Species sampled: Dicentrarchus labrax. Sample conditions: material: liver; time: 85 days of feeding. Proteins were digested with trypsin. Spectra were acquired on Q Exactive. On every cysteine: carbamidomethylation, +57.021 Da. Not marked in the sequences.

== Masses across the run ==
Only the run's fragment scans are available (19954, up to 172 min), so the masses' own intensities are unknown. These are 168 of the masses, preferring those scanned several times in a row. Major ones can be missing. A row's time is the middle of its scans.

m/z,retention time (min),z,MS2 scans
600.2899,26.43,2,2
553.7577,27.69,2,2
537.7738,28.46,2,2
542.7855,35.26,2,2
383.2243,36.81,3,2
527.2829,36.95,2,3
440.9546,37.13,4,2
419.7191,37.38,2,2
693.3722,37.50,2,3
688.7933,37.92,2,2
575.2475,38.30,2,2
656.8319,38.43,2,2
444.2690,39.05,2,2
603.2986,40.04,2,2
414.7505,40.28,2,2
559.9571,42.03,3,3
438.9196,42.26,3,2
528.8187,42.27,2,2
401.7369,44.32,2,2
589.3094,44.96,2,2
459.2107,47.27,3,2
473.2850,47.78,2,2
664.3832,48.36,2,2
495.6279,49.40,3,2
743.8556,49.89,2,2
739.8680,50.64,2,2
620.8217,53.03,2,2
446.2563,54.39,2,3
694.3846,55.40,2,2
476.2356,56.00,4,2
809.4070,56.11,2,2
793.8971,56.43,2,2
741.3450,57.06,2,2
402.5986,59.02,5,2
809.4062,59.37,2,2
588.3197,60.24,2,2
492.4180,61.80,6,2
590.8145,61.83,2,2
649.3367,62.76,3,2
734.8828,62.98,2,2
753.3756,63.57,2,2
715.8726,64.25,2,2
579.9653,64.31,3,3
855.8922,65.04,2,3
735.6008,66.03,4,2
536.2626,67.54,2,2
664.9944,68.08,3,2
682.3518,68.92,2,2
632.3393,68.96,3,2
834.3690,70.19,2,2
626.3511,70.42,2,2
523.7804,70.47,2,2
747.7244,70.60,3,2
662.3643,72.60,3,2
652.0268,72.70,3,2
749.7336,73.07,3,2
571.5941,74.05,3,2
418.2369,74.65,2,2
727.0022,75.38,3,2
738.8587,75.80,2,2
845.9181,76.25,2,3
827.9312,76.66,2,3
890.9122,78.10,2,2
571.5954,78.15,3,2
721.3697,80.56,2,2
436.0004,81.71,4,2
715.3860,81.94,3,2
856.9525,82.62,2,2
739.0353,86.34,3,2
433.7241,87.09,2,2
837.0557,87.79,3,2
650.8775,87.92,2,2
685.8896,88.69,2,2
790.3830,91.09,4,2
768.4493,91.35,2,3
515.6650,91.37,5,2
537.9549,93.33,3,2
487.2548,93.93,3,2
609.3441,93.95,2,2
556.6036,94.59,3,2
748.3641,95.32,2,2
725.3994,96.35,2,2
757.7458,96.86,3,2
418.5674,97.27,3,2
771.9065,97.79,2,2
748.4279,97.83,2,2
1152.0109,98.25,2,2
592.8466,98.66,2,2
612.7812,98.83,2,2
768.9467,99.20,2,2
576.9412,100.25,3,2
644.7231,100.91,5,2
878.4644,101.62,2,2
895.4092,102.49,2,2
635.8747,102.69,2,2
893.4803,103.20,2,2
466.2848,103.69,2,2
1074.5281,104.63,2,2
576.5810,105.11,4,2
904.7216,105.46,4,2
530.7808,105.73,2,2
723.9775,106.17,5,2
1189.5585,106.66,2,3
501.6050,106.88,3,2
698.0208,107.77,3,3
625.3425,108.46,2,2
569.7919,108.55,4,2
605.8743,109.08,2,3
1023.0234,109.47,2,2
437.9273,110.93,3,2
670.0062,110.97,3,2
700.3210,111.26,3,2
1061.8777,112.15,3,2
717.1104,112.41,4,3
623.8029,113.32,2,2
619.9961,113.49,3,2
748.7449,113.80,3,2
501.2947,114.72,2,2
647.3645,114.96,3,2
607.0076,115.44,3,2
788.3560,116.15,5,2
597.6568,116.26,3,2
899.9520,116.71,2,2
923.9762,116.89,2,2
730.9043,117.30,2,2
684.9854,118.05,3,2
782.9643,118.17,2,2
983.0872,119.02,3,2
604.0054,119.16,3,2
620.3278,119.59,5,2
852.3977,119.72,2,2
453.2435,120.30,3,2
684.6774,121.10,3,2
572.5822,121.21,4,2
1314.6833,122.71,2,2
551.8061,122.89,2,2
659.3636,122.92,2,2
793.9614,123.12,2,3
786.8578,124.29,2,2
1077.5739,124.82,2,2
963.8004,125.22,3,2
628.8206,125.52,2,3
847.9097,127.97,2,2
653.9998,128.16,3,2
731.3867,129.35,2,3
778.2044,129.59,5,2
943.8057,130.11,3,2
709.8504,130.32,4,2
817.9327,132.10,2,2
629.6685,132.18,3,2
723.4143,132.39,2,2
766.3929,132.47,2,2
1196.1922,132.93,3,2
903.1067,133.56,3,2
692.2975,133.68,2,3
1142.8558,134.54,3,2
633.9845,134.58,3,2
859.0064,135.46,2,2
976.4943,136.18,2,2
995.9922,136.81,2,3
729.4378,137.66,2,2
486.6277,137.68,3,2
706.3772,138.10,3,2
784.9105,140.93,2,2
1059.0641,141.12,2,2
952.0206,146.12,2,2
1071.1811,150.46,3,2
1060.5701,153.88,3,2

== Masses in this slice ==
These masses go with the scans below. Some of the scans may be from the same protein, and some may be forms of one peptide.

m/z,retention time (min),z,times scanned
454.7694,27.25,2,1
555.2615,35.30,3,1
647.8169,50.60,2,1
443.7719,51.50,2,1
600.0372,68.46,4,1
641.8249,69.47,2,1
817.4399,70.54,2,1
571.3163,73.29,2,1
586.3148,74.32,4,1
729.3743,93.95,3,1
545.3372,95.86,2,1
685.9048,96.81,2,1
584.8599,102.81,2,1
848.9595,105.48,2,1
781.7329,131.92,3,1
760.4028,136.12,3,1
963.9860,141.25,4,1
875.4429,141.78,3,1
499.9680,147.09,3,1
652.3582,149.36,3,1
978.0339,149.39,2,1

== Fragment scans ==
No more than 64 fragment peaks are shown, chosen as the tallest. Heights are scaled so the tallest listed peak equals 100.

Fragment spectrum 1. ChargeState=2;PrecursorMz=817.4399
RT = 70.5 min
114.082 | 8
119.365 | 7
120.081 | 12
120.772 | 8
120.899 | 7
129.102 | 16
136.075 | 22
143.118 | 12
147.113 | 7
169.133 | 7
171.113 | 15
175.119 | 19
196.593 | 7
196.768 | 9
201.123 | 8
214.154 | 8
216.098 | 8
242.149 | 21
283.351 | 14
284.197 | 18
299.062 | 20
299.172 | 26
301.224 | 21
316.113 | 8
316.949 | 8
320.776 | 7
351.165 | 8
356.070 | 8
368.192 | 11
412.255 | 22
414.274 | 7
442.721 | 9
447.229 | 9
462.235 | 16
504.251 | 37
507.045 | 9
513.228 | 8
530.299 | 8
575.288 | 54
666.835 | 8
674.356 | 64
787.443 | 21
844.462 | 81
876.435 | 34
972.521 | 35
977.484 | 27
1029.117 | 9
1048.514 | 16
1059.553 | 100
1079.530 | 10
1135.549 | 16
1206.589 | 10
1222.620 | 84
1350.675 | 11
Proposed sequence: LGLQYSQGIVAGSNAR
Confidence: very strong
Fragment matches: 136.075 = imm Y | 143.118 = a2 | 171.113 = b2 | 175.119 = y1 | 214.154 = LQ-CO internal | 216.098 = SQ internal | 242.149 = LQ internal | 284.197 = b3 | 299.172 = GLQ internal | 412.255 = b4 | 447.229 = y4 | 462.235 = GLQY internal | 504.251 = y5 | 575.288 = y6 | 666.835 = y13-H2O²⁺ | 674.356 = y7 | 787.443 = y8 | 844.462 = y9 | 972.521 = y10 | 1059.553 = y11 | 1222.620 = y12 | 1350.675 = y13

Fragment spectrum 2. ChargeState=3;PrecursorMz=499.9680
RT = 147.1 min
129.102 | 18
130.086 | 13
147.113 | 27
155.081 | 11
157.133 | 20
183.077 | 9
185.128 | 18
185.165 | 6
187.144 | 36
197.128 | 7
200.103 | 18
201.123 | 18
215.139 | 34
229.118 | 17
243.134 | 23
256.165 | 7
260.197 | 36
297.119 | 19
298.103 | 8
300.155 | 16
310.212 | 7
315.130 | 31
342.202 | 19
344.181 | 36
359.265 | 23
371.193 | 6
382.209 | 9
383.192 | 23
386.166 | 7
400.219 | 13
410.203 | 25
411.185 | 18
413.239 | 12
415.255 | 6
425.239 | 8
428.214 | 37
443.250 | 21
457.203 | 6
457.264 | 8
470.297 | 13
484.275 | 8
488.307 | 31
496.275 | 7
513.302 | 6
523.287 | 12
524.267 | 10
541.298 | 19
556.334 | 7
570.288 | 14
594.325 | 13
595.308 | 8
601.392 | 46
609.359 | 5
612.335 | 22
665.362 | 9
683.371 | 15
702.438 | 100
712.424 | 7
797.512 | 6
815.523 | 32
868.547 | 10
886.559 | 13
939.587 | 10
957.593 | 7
Proposed sequence: QADIIAALTLEVLK
Confidence: very strong
Fragment matches: 129.102 = y1-H2O | 130.086 = y1-NH3 | 147.113 = y1 | 157.133 = IA-CO internal | 183.077 = b2-NH3 | 185.128 = IA internal | 187.144 = LT-CO internal | 197.128 = LT-H2O internal | 200.103 = b2 | 201.123 = DI-CO internal | 215.139 = LT internal | 229.118 = DI internal | 243.134 = LE internal | 256.165 = IAA internal | 260.197 = y2 | 297.119 = b3-H2O | 298.103 = b3-NH3 | 300.155 = ADI internal | 315.130 = b3 | 342.202 = DII internal | 344.181 = TLE internal | 359.265 = y3 | 400.219 = a4 | 410.203 = b4-H2O | 411.185 = b4-NH3 | 413.239 = ADII internal | 428.214 = b4 | 443.250 = TLEV internal | 457.264 = LTLE internal | 470.297 = y4-H2O | 488.307 = y4 | 513.302 = a5 | 523.287 = b5-H2O | 524.267 = b5-NH3 | 541.298 = b5 | 594.325 = b6-H2O | 595.308 = b6-NH3 | 601.392 = y5 | 612.335 = b6 | 665.362 = b7-H2O | 683.371 = b7 | 702.438 = y6 | 797.512 = y7-H2O | 815.523 = y7 | 868.547 = y8-H2O | 886.559 = y8 | 939.587 = y9-H2O | 957.593 = y9

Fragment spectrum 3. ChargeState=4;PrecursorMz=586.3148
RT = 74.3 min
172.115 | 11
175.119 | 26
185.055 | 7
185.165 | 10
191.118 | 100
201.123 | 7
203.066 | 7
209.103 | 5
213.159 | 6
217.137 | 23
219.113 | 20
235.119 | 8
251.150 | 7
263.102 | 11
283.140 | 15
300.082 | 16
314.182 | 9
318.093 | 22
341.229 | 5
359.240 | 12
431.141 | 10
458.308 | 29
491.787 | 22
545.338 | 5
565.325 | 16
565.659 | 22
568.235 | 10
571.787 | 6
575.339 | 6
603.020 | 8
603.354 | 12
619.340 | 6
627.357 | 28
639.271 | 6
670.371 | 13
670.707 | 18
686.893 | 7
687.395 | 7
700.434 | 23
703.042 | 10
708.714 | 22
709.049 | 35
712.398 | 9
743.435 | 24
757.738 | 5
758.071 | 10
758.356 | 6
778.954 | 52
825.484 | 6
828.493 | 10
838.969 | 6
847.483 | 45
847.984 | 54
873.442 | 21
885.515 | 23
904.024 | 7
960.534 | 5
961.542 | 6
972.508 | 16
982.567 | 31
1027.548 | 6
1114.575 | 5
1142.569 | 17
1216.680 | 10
Proposed sequence: AFDSDIHALRPHPGQIEVALR
Confidence: very strong
Fragment matches: 175.119 = y1 | 185.055 = DS-H2O internal | 191.118 = a2 | 203.066 = DS internal | 209.103 = HA internal | 219.113 = b2 | 235.119 = PH internal | 251.150 = IH internal | 263.102 = FD internal | 283.140 = PGQ internal | 300.082 = DSD-H2O internal | 318.093 = DSD internal | 341.229 = y3-H2O | 359.240 = y3 | 458.308 = y4 | 491.787 = y9²⁺ | 565.325 = y15³⁺ | 565.659 = y15³⁺ M+1 | 603.020 = y16³⁺ | 603.354 = y16³⁺ M+1 | 670.371 = y18³⁺ | 670.707 = y18³⁺ M+1 | 686.893 = y12²⁺ | 687.395 = y12²⁺ M+1 | 700.434 = y6 | 708.714 = y19³⁺ | 709.049 = y19³⁺ M+1 | 743.435 = y13²⁺ | 757.738 = y20³⁺ | 758.071 = y20³⁺ M+1 | 778.954 = y14²⁺ | 828.493 = y7 | 838.969 = y15-NH3²⁺ | 847.483 = y15²⁺ | 847.984 = y15²⁺ M+1 | 885.515 = y8 | 904.024 = y16²⁺ | 961.542 = y17²⁺ | 982.567 = y9 | 1216.680 = y11

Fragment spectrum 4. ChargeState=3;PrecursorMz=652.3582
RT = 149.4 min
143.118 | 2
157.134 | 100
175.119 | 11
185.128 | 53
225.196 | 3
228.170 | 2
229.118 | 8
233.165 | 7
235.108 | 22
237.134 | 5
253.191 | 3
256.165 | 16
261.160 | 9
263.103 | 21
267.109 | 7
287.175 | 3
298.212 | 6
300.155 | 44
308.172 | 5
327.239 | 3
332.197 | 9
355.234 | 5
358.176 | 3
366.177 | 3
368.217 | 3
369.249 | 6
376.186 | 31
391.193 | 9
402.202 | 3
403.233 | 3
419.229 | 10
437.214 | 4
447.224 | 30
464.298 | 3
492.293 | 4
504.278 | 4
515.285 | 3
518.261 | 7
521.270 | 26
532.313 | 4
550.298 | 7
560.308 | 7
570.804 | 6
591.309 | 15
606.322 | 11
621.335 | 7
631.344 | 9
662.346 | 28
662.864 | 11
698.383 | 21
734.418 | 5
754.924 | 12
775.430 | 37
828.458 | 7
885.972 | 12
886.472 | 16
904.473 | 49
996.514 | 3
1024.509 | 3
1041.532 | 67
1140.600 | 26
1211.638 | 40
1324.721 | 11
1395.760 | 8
Proposed sequence: ALDFLAIAVHELASISER
Confidence: very strong
Fragment matches: 157.134 = a2 | 175.119 = y1 | 185.128 = b2 | 229.118 = LD internal | 233.165 = FL-CO internal | 235.108 = DF-CO internal | 237.134 = VH internal | 256.165 = AIA internal | 261.160 = FL internal | 263.103 = DF internal | 267.109 = HE internal | 298.212 = LAI internal | 300.155 = b3 | 308.172 = AVH internal | 332.197 = FLA internal | 355.234 = AIAV internal | 366.177 = VHE internal | 369.249 = LAIA internal | 376.186 = LDF internal | 391.193 = y3 | 419.229 = a4 | 437.214 = AVHE internal | 447.224 = b4 | 504.278 = y4 | 521.270 = y9²⁺ | 532.313 = a5 | 560.308 = b5 | 570.804 = y10²⁺ | 591.309 = y5 | 606.322 = y11²⁺ | 631.344 = b6 | 662.346 = y6 | 662.864 = y12²⁺ | 698.383 = y13²⁺ | 754.924 = y14²⁺ | 775.430 = y7 | 828.458 = y15²⁺ | 885.972 = y16²⁺ | 886.472 = y16²⁺ M+1 | 904.473 = y8 | 1024.509 = y9-NH3 | 1041.532 = y9 | 1140.600 = y10 | 1211.638 = y11 | 1324.721 = y12 | 1395.760 = y13

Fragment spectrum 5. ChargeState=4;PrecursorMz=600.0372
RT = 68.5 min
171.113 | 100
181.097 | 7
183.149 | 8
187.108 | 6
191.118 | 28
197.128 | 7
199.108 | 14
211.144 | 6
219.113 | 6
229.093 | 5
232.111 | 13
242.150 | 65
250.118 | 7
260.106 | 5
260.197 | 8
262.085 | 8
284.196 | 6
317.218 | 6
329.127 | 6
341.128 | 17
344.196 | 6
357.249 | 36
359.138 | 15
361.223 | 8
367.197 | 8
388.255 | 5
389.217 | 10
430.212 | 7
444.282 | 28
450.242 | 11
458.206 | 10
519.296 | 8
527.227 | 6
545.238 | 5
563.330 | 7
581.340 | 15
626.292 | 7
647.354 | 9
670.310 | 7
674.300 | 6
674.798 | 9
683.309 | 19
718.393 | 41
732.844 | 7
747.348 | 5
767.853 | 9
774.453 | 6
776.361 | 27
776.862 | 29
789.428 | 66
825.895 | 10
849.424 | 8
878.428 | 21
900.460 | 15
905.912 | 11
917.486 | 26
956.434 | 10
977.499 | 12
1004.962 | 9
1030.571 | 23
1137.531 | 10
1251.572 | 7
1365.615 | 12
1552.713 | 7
Proposed sequence: GIAFPTCVSVNNCVCHHSPLK
Confidence: very strong
Fragment matches: 171.113 = b2 | 181.097 = PT-H2O internal | 183.149 = PL-CO internal | 187.108 = VS internal | 191.118 = AF-CO internal | 199.108 = PT internal | 211.144 = PL internal | 219.113 = AF internal | 229.093 = NN internal | 232.111 = CV-CO internal | 242.150 = b3 | 260.106 = CV internal | 260.197 = y2 | 262.085 = TC internal | 341.128 = PTC-H2O internal | 357.249 = y3 | 359.138 = PTC internal | 361.223 = a4 | 389.217 = b4 | 444.282 = y4 | 458.206 = PTCV internal | 545.238 = PTCVS internal | 563.330 = y5-H2O | 581.340 = y5 | 626.292 = y10²⁺ | 670.310 = y17³⁺ | 674.300 = y11-H2O²⁺ | 674.798 = y11-NH3²⁺ | 683.309 = y11²⁺ | 718.393 = y6 | 732.844 = y12²⁺ | 747.348 = b7 | 767.853 = y13-NH3²⁺ | 776.361 = y13²⁺ | 776.862 = y13²⁺ M+1 | 825.895 = y14²⁺ | 878.428 = y7 | 905.912 = y15²⁺ | 956.434 = y16²⁺ | 977.499 = y8 | 1004.962 = y17²⁺ | 1137.531 = y9 | 1251.572 = y10 | 1365.615 = y11
Further peaks fit a co-eluting peptide: AVLQAAQMAGLK, charge 2, m/z 600.84; its peaks: 284.196 = b3 | 317.218 = y3 | 388.255 = y4 | 519.296 = y5 | 647.354 = y6 | 789.428 = y8 | 917.486 = y9 | 1030.571 = y10

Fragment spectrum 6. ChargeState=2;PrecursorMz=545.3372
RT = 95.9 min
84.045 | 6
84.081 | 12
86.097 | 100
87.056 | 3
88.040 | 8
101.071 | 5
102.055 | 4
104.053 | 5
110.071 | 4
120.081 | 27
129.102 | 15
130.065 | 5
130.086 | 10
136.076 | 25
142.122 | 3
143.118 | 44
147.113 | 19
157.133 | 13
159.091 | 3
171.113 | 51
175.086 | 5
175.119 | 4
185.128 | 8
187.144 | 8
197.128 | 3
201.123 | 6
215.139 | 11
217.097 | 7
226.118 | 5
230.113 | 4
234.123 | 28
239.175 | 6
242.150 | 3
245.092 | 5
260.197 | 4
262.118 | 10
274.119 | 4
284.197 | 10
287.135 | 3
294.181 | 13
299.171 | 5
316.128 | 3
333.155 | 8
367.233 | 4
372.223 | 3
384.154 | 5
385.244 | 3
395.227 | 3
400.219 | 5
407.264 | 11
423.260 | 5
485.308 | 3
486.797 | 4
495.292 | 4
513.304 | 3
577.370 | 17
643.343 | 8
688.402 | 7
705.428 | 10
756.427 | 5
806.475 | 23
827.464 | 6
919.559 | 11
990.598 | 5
Proposed sequence: VALTQGLLFK
Confidence: very strong
Fragment matches: 84.045 = imm Q-NH3 | 84.081 = imm K-NH3 | 86.097 = imm L/I | 101.071 = imm Q | 120.081 = imm F | 129.102 = y1-H2O | 130.086 = y1-NH3 | 143.118 = a2 | 147.113 = y1 | 157.133 = AL-CO internal | 171.113 = b2 | 185.128 = AL internal | 187.144 = LT-CO internal | 197.128 = LT-H2O internal | 215.139 = LT internal | 230.113 = TQ internal | 284.197 = b3 | 287.135 = TQG internal | 294.181 = y2 | 299.171 = QGL internal | 367.233 = b4-H2O | 385.244 = b4 | 395.227 = y7-NH3²⁺ | 400.219 = LTQG internal | 407.264 = y3 | 485.308 = a5 | 486.797 = y9-H2O²⁺ | 495.292 = b5-H2O | 513.304 = b5 | 577.370 = y5 | 688.402 = y6-NH3 | 705.428 = y6 | 806.475 = y7 | 919.559 = y8 | 990.598 = y9

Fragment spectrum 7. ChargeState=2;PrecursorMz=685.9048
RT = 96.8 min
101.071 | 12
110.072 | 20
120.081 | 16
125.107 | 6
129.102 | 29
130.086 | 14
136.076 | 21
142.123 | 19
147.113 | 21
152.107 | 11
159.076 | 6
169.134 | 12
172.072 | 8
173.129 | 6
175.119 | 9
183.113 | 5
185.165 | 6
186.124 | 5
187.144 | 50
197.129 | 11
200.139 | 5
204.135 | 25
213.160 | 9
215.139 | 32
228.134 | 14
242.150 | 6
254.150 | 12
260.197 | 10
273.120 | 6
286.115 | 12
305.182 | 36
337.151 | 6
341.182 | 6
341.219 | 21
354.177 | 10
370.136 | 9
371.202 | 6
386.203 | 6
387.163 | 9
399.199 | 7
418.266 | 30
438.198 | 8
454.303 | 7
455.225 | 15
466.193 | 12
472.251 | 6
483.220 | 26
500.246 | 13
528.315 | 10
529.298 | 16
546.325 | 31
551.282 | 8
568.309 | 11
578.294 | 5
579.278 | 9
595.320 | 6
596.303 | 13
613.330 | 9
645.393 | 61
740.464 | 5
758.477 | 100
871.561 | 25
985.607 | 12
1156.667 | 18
Proposed sequence: LTGNNIIVQLTGK
Confidence: very strong
Fragment matches: 101.071 = imm Q | 129.102 = y1-H2O | 130.086 = y1-NH3 | 147.113 = y1 | 159.076 = TG internal | 172.072 = GN internal | 185.165 = IV-CO internal | 186.124 = y2-H2O | 187.144 = a2 | 197.129 = b2-H2O | 200.139 = NI-CO internal | 204.135 = y2 | 213.160 = IV internal | 215.139 = b2 | 228.134 = NI internal | 242.150 = QL internal | 254.150 = b3-H2O | 273.120 = TGN internal | 286.115 = GNN internal | 305.182 = y3 | 341.219 = NII internal | 386.203 = b4 | 387.163 = TGNN internal | 399.199 = GNNI internal | 418.266 = y4 | 454.303 = IIVQ internal | 472.251 = a5 | 483.220 = b5-NH3 | 500.246 = b5 | 528.315 = y5-H2O | 529.298 = y5-NH3 | 546.325 = y5 | 595.320 = b6-H2O | 596.303 = b6-NH3 | 613.330 = b6 | 645.393 = y6 | 740.464 = y7-H2O | 758.477 = y7 | 871.561 = y8 | 985.607 = y9 | 1156.667 = y11

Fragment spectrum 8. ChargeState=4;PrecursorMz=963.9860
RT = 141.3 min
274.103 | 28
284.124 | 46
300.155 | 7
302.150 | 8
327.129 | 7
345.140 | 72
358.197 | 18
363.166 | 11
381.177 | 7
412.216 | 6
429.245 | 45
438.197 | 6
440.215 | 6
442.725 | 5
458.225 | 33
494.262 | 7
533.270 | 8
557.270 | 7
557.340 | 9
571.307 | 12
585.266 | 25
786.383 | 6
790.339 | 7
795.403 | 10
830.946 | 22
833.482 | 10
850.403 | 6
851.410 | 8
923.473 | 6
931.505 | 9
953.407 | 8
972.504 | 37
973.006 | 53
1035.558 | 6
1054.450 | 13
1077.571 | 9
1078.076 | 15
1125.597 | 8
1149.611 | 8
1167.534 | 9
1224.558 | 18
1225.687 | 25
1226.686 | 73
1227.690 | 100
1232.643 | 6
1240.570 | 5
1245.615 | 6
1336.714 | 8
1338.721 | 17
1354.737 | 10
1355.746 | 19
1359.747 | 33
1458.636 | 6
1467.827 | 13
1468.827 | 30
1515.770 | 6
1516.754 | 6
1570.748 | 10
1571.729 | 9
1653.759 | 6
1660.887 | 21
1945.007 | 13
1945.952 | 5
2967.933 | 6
Proposed sequence: SQGEKEMYTLGITNFPIPGEPGFPLNAMYLKPANK
Confidence: strong
Fragment matches: 284.124 = PGE internal | 302.150 = PGF internal | 363.166 = TNF internal | 381.177 = PGEP internal | 412.216 = y4-NH3 | 429.245 = y4 | 438.197 = PGEPG internal | 494.262 = PIPGE internal | 557.340 = y5 | 585.266 = PGEPGF internal | 790.339 = b7 | 830.946 = y15²⁺ | 833.482 = y7 | 850.403 = b15²⁺ | 953.407 = b8 | 972.504 = y18²⁺ | 973.006 = y18²⁺ M+1 | 1035.558 = y9 | 1054.450 = b9 | 1077.571 = y20²⁺ | 1078.076 = y20²⁺ M+1 | 1149.611 = y10 | 1167.534 = b10 | 1224.558 = b11 | 1359.747 = y12 | 1660.887 = y15

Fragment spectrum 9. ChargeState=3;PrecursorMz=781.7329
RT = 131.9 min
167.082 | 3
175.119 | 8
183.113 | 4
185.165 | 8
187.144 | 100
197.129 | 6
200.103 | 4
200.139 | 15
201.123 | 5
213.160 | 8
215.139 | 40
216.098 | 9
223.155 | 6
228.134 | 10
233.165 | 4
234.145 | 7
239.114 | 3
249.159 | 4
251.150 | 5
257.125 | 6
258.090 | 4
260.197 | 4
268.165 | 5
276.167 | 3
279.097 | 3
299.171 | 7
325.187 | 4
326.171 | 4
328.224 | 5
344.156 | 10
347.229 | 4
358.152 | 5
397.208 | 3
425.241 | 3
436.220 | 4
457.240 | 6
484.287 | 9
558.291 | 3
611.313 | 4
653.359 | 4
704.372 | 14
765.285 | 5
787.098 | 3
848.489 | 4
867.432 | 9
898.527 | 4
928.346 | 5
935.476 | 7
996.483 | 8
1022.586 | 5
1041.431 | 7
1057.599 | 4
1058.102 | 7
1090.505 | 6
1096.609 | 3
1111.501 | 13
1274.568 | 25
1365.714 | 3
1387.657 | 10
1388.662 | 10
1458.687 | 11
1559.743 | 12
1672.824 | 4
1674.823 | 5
Proposed sequence: TILSQQLTAIYDEYGYHISK
Confidence: very strong
Fragment matches: 183.113 = LS-H2O internal | 187.144 = a2 | 197.129 = b2-H2O | 201.123 = LS internal | 215.139 = b2 | 216.098 = SQ internal | 223.155 = HI-CO internal | 234.145 = y2 | 251.150 = HI internal | 257.125 = QQ internal | 279.097 = YD internal | 328.224 = b3 | 344.156 = SQQ internal | 347.229 = y3 | 358.152 = GYH internal | 457.240 = LSQQ internal | 484.287 = y4 | 653.359 = b6-H2O | 704.372 = y6 | 867.432 = y7 | 996.483 = y8 | 1111.501 = y9 | 1274.568 = y10 | 1387.657 = y11 | 1388.662 = y11 M+1 | 1458.687 = y12 | 1559.743 = y13 | 1672.824 = y14

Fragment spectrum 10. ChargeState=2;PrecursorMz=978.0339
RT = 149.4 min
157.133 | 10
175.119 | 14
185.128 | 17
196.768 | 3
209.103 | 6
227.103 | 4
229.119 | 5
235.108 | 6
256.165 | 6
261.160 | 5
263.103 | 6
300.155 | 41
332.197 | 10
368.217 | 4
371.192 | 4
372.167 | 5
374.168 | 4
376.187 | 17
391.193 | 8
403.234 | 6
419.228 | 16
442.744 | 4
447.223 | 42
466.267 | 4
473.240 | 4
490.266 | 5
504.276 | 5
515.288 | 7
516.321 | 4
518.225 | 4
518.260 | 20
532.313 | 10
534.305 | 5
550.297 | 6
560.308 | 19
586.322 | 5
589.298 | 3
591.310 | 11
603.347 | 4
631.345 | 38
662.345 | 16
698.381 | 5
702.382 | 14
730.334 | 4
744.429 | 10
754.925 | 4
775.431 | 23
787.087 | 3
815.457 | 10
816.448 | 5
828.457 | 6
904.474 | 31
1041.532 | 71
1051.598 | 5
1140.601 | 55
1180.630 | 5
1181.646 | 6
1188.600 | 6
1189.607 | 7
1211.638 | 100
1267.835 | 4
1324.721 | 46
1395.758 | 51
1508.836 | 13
Same neutral mass as scan 4, in a different charge state and at about the same time. Recurring here: scan 4's y9, y10, y11, y12, y13, y13²⁺, y14²⁺ and y15²⁺.
Proposed sequence: ALDFLAIAVHELASISER
Confidence: very strong
Fragment matches: 157.133 = a2 | 175.119 = y1 | 185.128 = b2 | 229.119 = LD internal | 235.108 = DF-CO internal | 256.165 = AIA internal | 261.160 = FL internal | 263.103 = DF internal | 300.155 = b3 | 332.197 = FLA internal | 374.168 = y3-NH3 | 376.187 = LDF internal | 391.193 = y3 | 419.228 = a4 | 447.223 = b4 | 504.276 = y4 | 532.313 = a5 | 560.308 = b5 | 591.310 = y5 | 603.347 = a6 | 631.345 = b6 | 662.345 = y6 | 698.381 = y13²⁺ | 744.429 = b7 | 754.925 = y14²⁺ | 775.431 = y7 | 828.457 = y15²⁺ | 904.474 = y8 | 1041.532 = y9 | 1051.598 = b10 | 1140.601 = y10 | 1180.630 = b11 | 1211.638 = y11 | 1324.721 = y12 | 1395.758 = y13 | 1508.836 = y14

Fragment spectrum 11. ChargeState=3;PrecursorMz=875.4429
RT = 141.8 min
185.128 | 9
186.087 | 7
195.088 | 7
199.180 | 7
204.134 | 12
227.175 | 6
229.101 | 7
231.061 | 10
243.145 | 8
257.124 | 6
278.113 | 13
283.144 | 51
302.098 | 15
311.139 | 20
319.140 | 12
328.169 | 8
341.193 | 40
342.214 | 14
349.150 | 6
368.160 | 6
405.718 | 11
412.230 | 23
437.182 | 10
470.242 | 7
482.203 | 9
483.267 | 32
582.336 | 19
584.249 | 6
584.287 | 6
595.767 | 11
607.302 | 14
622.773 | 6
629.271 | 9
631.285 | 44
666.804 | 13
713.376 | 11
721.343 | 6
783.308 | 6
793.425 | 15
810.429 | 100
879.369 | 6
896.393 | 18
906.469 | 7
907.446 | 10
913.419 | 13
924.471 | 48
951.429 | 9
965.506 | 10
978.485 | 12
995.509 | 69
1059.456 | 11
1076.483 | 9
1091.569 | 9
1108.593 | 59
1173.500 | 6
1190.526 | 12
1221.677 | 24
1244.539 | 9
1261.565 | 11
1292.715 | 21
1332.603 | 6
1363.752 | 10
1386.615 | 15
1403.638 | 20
Proposed sequence: YFGNFGNLYNAAAIIANPMVAAHGK
Confidence: very strong
Fragment matches: 185.128 = AI internal | 186.087 = NA internal | 195.088 = HG internal | 199.180 = II-CO internal | 204.134 = y2 | 227.175 = II internal | 229.101 = PM internal | 257.124 = NAA internal | 278.113 = YN internal | 283.144 = a2 | 311.139 = b2 | 319.140 = FGN internal | 328.169 = PMV internal | 341.193 = y3 | 349.150 = YNA internal | 368.160 = b3 | 405.718 = y8²⁺ | 412.230 = y4 | 470.242 = PMVAA internal | 482.203 = b4 | 483.267 = y5 | 582.336 = y6 | 607.302 = PMVAAH internal | 629.271 = b5 | 713.376 = y7 | 783.308 = b7-NH3 | 810.429 = y8 | 896.393 = b8-NH3 | 907.446 = y9-NH3 | 913.419 = b8 | 924.471 = y9 | 978.485 = y10-NH3 | 995.509 = y10 | 1059.456 = b9-NH3 | 1076.483 = b9 | 1091.569 = y11-NH3 | 1108.593 = y11 | 1173.500 = b10-NH3 | 1190.526 = b10 | 1221.677 = y12 | 1244.539 = b11-NH3 | 1261.565 = b11 | 1292.715 = y13 | 1332.603 = b12 | 1363.752 = y14 | 1386.615 = b13-NH3 | 1403.638 = b13

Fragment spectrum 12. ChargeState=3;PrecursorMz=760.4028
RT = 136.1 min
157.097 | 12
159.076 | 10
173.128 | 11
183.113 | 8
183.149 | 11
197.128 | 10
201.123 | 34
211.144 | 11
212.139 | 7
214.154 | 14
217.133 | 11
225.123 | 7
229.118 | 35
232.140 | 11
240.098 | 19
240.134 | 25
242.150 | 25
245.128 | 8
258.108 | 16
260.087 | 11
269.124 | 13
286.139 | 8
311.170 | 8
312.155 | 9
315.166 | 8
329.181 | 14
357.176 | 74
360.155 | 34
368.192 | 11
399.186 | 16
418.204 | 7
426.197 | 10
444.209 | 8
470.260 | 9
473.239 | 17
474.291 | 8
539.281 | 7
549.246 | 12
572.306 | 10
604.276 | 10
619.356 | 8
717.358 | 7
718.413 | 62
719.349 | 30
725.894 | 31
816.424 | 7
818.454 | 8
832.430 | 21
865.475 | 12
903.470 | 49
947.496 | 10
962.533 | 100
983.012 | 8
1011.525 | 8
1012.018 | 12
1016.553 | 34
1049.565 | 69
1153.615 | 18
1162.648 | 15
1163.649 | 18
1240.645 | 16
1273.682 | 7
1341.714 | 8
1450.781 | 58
Proposed sequence: GTVGASGDLAPLSHLALGLMGEGR
Confidence: strong
Fragment matches: 159.076 = b2 | 232.140 = y2 | 240.134 = b3-H2O | 242.150 = ALG internal | 260.087 = SGD internal | 286.139 = GDL internal | 315.166 = b4 | 329.181 = TVGA internal | 368.192 = b5-H2O | 418.204 = y4 | 473.239 = b6 | 549.246 = y5 | 619.356 = PLSHLA internal | 719.349 = y7 | 725.894 = y14²⁺ | 832.430 = y8 | 903.470 = y9 | 947.496 = y19²⁺ | 983.012 = y20²⁺ | 1011.525 = y21²⁺ | 1012.018 = y21²⁺ M+1 | 1016.553 = y10 | 1153.615 = y11 | 1240.645 = y12 | 1450.781 = y14
Further peaks fit a co-eluting peptide: VEQLSPFPFDLVK, charge 2, m/z 759.91; its peaks: 229.118 = b2 | 357.176 = b3 | 470.260 = b4 | 474.291 = y4 | 718.413 = y6 | 865.475 = y7 | 962.533 = y8 | 1049.565 = y9 | 1162.648 = y10

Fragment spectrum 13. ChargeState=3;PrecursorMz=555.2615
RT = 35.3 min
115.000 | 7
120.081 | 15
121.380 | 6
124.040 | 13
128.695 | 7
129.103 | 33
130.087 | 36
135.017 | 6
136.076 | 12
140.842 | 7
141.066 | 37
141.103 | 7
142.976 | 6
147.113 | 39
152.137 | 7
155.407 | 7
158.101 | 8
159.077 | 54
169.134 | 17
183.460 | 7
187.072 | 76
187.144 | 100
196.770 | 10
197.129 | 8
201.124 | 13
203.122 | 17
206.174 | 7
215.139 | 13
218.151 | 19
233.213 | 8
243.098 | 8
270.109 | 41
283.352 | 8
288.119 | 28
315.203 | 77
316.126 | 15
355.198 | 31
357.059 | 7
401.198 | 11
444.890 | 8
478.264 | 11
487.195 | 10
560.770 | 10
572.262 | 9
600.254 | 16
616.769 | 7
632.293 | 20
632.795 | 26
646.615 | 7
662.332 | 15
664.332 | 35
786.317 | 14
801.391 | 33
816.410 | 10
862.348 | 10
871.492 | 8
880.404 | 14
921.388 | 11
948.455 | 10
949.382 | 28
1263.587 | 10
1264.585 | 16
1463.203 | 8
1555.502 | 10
Proposed sequence: GETISGGNFHGEYPAK
Confidence: very strong
Fragment matches: 120.081 = imm F | 129.103 = y1-H2O | 130.087 = y1-NH3 | 136.076 = imm Y | 147.113 = y1 | 159.077 = a2 | 187.072 = b2 | 187.144 = TI-CO internal | 197.129 = TI-H2O internal | 201.124 = y2-NH3 | 215.139 = TI internal | 218.151 = y2 | 270.109 = b3-H2O | 288.119 = b3 | 315.203 = y3 | 316.126 = SGGN internal | 478.264 = y4 | 487.195 = HGEY internal | 632.293 = y12²⁺ | 632.795 = y12²⁺ M+1 | 664.332 = y6 | 801.391 = y7 | 948.455 = y8 | 1263.587 = y12

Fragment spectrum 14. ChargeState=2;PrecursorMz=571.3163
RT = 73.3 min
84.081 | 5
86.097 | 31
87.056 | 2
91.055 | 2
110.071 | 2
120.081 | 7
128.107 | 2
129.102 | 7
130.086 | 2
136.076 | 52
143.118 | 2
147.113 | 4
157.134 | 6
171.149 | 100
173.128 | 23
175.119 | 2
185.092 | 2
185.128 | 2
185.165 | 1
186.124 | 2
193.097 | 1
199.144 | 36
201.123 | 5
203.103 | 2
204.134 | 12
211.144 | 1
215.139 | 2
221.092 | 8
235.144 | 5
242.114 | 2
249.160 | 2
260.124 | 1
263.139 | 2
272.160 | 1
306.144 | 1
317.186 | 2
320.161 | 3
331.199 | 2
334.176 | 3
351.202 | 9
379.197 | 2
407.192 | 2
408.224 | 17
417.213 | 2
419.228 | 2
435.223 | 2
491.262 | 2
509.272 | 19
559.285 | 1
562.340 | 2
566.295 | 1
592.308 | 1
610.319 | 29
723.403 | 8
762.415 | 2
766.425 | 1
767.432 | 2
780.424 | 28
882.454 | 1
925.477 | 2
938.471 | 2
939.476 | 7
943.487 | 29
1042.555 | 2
Proposed sequence: VVYGITTGFGK
Confidence: very strong
Fragment matches: 84.081 = imm K-NH3 | 86.097 = imm L/I | 120.081 = imm F | 129.102 = y1-H2O | 130.086 = y1-NH3 | 136.076 = imm Y | 147.113 = y1 | 171.149 = a2 | 185.092 = TT-H2O internal | 186.124 = y2-H2O | 193.097 = YG-CO internal | 199.144 = b2 | 203.103 = TT internal | 204.134 = y2 | 215.139 = IT internal | 221.092 = YG internal | 235.144 = VY-CO internal | 242.114 = TTG-H2O internal | 260.124 = TTG internal | 263.139 = VY internal | 272.160 = GIT internal | 306.144 = TGF internal | 320.161 = VYG internal | 334.176 = y3-NH3 | 351.202 = y3 | 407.192 = TTGF internal | 408.224 = y4 | 419.228 = b4 | 435.223 = YGIT internal | 491.262 = y5-H2O | 509.272 = y5 | 592.308 = y6-H2O | 610.319 = y6 | 723.403 = y7 | 762.415 = y8-H2O | 780.424 = y8 | 925.477 = y9-H2O | 943.487 = y9 | 1042.555 = y10

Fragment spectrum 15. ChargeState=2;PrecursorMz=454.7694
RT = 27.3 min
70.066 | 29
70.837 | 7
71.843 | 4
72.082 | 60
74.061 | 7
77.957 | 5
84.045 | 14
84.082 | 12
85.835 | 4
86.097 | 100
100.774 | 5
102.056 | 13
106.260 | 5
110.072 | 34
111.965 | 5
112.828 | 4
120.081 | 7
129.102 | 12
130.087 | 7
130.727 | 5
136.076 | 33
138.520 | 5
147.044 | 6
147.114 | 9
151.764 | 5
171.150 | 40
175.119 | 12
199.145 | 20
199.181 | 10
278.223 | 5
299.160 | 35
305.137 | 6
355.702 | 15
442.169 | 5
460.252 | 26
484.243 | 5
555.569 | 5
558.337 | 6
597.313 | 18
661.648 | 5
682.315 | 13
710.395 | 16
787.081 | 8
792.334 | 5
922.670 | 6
Proposed sequence: VVLHGLDR
Confidence: strong
Fragment matches: 72.082 = imm V | 86.097 = imm L/I | 110.072 = imm H | 171.150 = a2 | 175.119 = y1 | 199.145 = b2 | 299.160 = y5²⁺ | 355.702 = y6²⁺ | 460.252 = y4 | 597.313 = y5 | 710.395 = y6

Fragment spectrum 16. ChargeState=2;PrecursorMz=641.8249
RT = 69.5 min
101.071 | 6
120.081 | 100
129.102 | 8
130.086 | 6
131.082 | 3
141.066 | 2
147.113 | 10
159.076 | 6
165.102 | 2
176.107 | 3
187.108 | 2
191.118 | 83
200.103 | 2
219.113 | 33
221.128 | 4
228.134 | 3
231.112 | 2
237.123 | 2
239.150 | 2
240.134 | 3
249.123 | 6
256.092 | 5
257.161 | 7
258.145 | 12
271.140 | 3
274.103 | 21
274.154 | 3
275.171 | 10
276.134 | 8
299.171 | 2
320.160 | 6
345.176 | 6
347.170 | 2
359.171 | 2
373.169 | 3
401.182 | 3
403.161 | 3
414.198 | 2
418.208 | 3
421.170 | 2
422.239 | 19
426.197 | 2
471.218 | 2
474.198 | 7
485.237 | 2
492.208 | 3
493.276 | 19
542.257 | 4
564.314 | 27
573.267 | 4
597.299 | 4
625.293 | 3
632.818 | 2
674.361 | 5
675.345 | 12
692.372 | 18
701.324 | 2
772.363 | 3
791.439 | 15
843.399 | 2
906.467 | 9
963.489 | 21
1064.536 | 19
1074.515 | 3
Proposed sequence: AFTGDVQAAFQK
Confidence: very strong
Fragment matches: 101.071 = imm Q | 120.081 = imm F | 129.102 = y1-H2O | 130.086 = y1-NH3 | 131.082 = TG-CO internal | 141.066 = TG-H2O internal | 147.113 = y1 | 159.076 = TG internal | 191.118 = a2 | 200.103 = QA internal | 219.113 = b2 | 221.128 = FT-CO internal | 228.134 = VQ internal | 231.112 = FT-H2O internal | 249.123 = FT internal | 256.092 = TGD-H2O internal | 257.161 = y2-H2O | 258.145 = y2-NH3 | 271.140 = QAA internal | 274.103 = TGD internal | 275.171 = y2 | 276.134 = FQ internal | 299.171 = VQA internal | 320.160 = b3 | 347.170 = AFQ internal | 359.171 = b4-H2O | 373.169 = TGDV internal | 414.198 = DVQA internal | 418.208 = QAAF internal | 421.170 = FTGD internal | 422.239 = y3 | 474.198 = b5-H2O | 492.208 = b5 | 493.276 = y4 | 564.314 = y5 | 573.267 = b6-H2O | 597.299 = y11-H2O²⁺ | 632.818 = precursor-H2O²⁺ | 675.345 = y6-NH3 | 692.372 = y6 | 701.324 = b7-H2O | 772.363 = b8-H2O | 791.439 = y7 | 843.399 = b9-H2O | 906.467 = y8 | 963.489 = y9 | 1064.536 = y10

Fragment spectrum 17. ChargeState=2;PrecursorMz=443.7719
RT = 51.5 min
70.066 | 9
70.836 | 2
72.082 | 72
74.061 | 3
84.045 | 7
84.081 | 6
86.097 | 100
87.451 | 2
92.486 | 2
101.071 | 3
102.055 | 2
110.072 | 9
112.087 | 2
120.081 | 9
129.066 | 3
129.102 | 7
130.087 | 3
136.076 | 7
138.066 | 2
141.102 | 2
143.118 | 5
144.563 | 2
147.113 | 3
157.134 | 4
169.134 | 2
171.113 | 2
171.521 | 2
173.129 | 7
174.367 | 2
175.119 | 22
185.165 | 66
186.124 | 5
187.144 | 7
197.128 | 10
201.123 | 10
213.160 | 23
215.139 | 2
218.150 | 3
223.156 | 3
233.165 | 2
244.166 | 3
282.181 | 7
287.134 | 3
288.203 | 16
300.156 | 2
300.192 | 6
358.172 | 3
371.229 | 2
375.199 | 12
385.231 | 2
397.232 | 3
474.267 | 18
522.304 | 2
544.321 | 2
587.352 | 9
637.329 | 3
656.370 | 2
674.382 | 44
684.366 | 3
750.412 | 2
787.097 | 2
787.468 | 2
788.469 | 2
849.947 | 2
Proposed sequence: VLSLVAER
Confidence: very strong
Fragment matches: 72.082 = imm V | 84.045 = imm E-H2O | 86.097 = imm L/I | 102.055 = imm E | 112.087 = imm R-NH3 | 143.118 = VA-CO internal | 171.113 = VA internal | 173.129 = LS-CO internal | 175.119 = y1 | 185.165 = a2 | 201.123 = LS internal | 213.160 = b2 | 282.181 = b3-H2O | 287.134 = y2-NH3 | 300.156 = VAE internal | 300.192 = b3 | 358.172 = y3-NH3 | 371.229 = SLVA internal | 375.199 = y3 | 385.231 = y7-H2O²⁺ | 474.267 = y4 | 587.352 = y5 | 656.370 = y6-H2O | 674.382 = y6 | 787.468 = y7

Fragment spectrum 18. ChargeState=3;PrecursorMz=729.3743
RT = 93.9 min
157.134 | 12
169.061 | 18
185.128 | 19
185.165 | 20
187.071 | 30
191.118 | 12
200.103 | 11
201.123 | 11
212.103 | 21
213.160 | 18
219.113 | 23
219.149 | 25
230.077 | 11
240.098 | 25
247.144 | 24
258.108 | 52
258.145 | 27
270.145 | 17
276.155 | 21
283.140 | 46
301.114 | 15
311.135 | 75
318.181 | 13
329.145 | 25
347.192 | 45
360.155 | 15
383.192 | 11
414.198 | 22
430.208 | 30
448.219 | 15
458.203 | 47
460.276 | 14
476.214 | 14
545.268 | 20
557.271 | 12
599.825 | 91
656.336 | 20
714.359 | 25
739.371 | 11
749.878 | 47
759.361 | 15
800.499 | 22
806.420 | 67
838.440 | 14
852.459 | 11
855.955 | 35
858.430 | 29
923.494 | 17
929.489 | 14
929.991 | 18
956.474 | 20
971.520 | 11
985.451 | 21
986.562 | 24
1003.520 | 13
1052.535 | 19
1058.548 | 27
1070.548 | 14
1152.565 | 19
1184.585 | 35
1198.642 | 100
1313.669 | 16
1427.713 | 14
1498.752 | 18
Proposed sequence: EGAAFVLANDPDADRLAIAEK
Confidence: very strong
Fragment matches: 157.134 = LA-CO internal | 169.061 = b2-H2O | 185.128 = LA internal | 185.165 = VL-CO internal | 187.071 = b2 | 191.118 = AF-CO internal | 200.103 = GAA internal | 213.160 = VL internal | 219.113 = AF internal | 219.149 = FV-CO internal | 230.077 = ND internal | 240.098 = b3-H2O | 247.144 = FV internal | 258.108 = b3 | 258.145 = y2-H2O | 276.155 = y2 | 301.114 = AND internal | 311.135 = b4-H2O | 318.181 = AFV internal | 329.145 = b4 | 347.192 = y3 | 414.198 = LAND internal | 448.219 = a5 | 458.203 = b5-H2O | 460.276 = y4 | 476.214 = b5 | 557.271 = b6-H2O | 599.825 = y11²⁺ | 714.359 = y13²⁺ | 749.878 = y14²⁺ | 800.499 = y7 | 806.420 = y15²⁺ | 855.955 = y16²⁺ | 929.489 = y17²⁺ | 929.991 = y17²⁺ M+1 | 986.562 = y9 | 1198.642 = y11 | 1313.669 = y12 | 1427.713 = y13 | 1498.752 = y14

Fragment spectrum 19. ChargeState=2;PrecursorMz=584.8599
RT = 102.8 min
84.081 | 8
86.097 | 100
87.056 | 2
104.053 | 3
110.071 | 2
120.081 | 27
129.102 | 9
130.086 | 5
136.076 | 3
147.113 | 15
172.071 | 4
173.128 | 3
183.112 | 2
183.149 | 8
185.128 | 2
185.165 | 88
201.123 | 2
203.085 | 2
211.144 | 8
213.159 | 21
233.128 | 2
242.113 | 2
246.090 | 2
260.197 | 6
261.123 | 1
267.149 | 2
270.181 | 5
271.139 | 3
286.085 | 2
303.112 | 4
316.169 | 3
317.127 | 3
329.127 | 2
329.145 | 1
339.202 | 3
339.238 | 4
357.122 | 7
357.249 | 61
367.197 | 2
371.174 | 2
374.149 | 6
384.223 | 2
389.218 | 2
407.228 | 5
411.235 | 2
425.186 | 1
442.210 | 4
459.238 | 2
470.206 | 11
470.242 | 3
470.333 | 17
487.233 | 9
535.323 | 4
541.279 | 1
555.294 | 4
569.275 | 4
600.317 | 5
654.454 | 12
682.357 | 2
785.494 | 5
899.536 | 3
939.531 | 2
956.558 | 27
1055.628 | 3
Proposed sequence: LVGNMALLPLK
Confidence: very strong
Fragment matches: 84.081 = imm K-NH3 | 86.097 = imm L/I | 87.056 = imm N | 104.053 = imm M | 129.102 = y1-H2O | 130.086 = y1-NH3 | 147.113 = y1 | 172.071 = GN internal | 183.149 = LP-CO internal | 185.128 = AL internal | 185.165 = a2 | 203.085 = MA internal | 211.144 = LP internal | 213.159 = b2 | 246.090 = NM internal | 260.197 = y2 | 270.181 = b3 | 271.139 = VGN internal | 303.112 = GNM internal | 316.169 = MAL internal | 317.127 = NMA internal | 339.238 = y3-H2O | 357.249 = y3 | 367.197 = b4-NH3 | 374.149 = GNMA internal | 384.223 = b4 | 470.333 = y4 | 569.275 = b6-NH3 | 654.454 = y6 | 682.357 = b7-NH3 | 785.494 = y7 | 899.536 = y8 | 939.531 = y9-NH3 | 956.558 = y9 | 1055.628 = y10

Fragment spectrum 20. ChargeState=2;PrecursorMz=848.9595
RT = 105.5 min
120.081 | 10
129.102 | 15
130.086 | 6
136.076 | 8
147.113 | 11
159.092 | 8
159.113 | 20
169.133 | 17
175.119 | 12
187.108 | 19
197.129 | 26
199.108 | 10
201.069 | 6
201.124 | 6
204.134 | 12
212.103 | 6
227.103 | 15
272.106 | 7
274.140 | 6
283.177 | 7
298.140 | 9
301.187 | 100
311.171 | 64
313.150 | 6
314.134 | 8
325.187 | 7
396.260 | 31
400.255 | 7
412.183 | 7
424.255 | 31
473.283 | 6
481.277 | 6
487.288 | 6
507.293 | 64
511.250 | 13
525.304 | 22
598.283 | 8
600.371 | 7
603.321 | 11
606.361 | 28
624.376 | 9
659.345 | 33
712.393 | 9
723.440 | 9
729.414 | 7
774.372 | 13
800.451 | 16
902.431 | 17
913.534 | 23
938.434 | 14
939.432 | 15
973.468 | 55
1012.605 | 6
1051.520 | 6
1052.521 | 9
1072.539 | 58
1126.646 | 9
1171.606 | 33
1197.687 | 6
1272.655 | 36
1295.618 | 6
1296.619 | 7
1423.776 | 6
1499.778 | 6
Proposed sequence: SVSPEANVIAELSVPGK
Confidence: very strong
Fragment matches: 129.102 = y1-H2O | 130.086 = y1-NH3 | 147.113 = y1 | 159.113 = a2 | 187.108 = b2 | 204.134 = y2 | 274.140 = b3 | 283.177 = y3-H2O | 298.140 = PEA internal | 301.187 = y3 | 314.134 = SPE internal | 400.255 = y4 | 412.183 = PEAN internal | 487.288 = y5 | 511.250 = PEANV internal | 600.371 = y6 | 712.393 = y14²⁺ | 729.414 = y7 | 800.451 = y8 | 913.534 = y9 | 1012.605 = y10 | 1126.646 = y11 | 1197.687 = y12 | 1423.776 = y14

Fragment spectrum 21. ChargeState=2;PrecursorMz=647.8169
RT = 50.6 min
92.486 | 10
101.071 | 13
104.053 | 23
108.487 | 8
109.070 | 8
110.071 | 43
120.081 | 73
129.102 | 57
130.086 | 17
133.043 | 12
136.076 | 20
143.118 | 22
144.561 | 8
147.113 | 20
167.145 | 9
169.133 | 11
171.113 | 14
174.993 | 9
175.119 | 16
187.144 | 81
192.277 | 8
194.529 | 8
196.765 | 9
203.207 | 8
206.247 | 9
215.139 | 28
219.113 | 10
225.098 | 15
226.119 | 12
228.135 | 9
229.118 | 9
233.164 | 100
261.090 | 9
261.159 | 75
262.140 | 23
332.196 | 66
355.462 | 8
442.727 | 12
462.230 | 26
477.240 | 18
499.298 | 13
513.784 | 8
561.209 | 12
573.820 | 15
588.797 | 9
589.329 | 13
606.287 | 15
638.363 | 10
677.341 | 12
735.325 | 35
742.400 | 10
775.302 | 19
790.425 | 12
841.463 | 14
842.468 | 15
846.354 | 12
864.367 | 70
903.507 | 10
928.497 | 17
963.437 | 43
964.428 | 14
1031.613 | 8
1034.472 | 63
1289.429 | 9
Proposed sequence: LFAVEEESNTR
Confidence: very strong
Fragment matches: 120.081 = imm F | 143.118 = AV-CO internal | 171.113 = AV internal | 175.119 = y1 | 219.113 = FA internal | 229.118 = VE internal | 233.164 = a2 | 261.159 = b2 | 332.196 = b3 | 477.240 = y4 | 606.287 = y5 | 735.325 = y6 | 846.354 = y7-H2O | 864.367 = y7 | 963.437 = y8 | 1034.472 = y9

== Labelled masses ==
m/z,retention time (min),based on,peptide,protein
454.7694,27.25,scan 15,VVLHGLDR,"Hemoglobin, beta embryonic 1.3 (A0A1L6V015) (or a close relative)"
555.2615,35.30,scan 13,GETISGGNFHGEYPAK,hal
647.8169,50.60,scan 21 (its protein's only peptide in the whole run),LFAVEEESNTR,tbk1 (rests on one peptide)
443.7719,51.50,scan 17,VLSLVAER,Complement C4B (Chido/Rodgers blood group) (A0A8C4ES51)
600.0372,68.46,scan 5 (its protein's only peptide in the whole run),GIAFPTCVSVNNCVCHHSPLK,"Proliferation-associated 2G4, b (A0A8C4ETN3) (rests on one peptide)"
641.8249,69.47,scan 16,AFTGDVQAAFQK,"Hemoglobin, beta embryonic 1.3 (A0A1L6V015) (or a close relative)"
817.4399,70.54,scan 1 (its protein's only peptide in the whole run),LGLQYSQGIVAGSNAR,Translation initiation factor eIF2B subunit delta (A0A8P4K4T7) (rests on one peptide)
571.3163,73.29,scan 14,VVYGITTGFGK,hal
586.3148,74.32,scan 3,AFDSDIHALRPHPGQIEVALR,hal
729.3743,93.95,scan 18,EGAAFVLANDPDADRLAIAEK,pgm2
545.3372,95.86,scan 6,VALTQGLLFK,ethe1
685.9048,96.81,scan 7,LTGNNIIVQLTGK,Complement C4B (Chido/Rodgers blood group) (A0A8C4ES51)
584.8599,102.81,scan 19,LVGNMALLPLK,Actin-related protein 2/3 complex subunit 3 (A0A8C4ELB3)
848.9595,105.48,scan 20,SVSPEANVIAELSVPGK,Complement C4B (Chido/Rodgers blood group) (A0A8C4ES51)
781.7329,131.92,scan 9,TILSQQLTAIYDEYGYHISK,pgm2
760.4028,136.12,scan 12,GTVGASGDLAPLSHLALGLMGEGR,hal
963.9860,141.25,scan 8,SQGEKEMYTLGITNFPIPGEPGFPLNAMYLKPANK,Actin-related protein 2/3 complex subunit 3 (A0A8C4ELB3)
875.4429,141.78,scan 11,YFGNFGNLYNAAAIIANPMVAAHGK,"Hemoglobin, beta embryonic 1.3 (A0A1L6V015) (or a close relative)"
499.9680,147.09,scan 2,QADIIAALTLEVLK,hal
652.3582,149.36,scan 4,ALDFLAIAVHELASISER,hal
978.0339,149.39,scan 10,ALDFLAIAVHELASISER,hal

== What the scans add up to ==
- Scans 2, 3, 4, 10, 12, 13 and 14: 6 peptides of Histidine ammonia-lyase (hal, A0A8C4IAH0). These scans cover residues 162-172, 249-272, 329-342, 347-367 and 436-469 of its 654 residues.
- Scans 7, 17 and 20: 3 peptides of Complement C4B (Chido/Rodgers blood group) (LOC127366977, A0A8C4ES51). These scans cover residues 1070-1077, 1292-1308 and 1330-1342 of its 1708 residues.
- Scans 8 and 19: 2 peptides of Actin-related protein 2/3 complex subunit 3 (A0A8C4ELB3). These scans cover residues 15-25 and 89-123 of its 175 residues.
- Scans 9 and 18: 2 peptides of Phosphoglucomutase 2 (pgm2, A0A8C4IV70). These scans cover residues 315-335 and 461-480 of its 615 residues.
- Scans 11, 15 and 16: 3 peptides of Hemoglobin, beta embryonic 1.3 (LOC127357134, A0A1L6V015). These scans cover residues 42-74 and 122-133 of its 147 residues.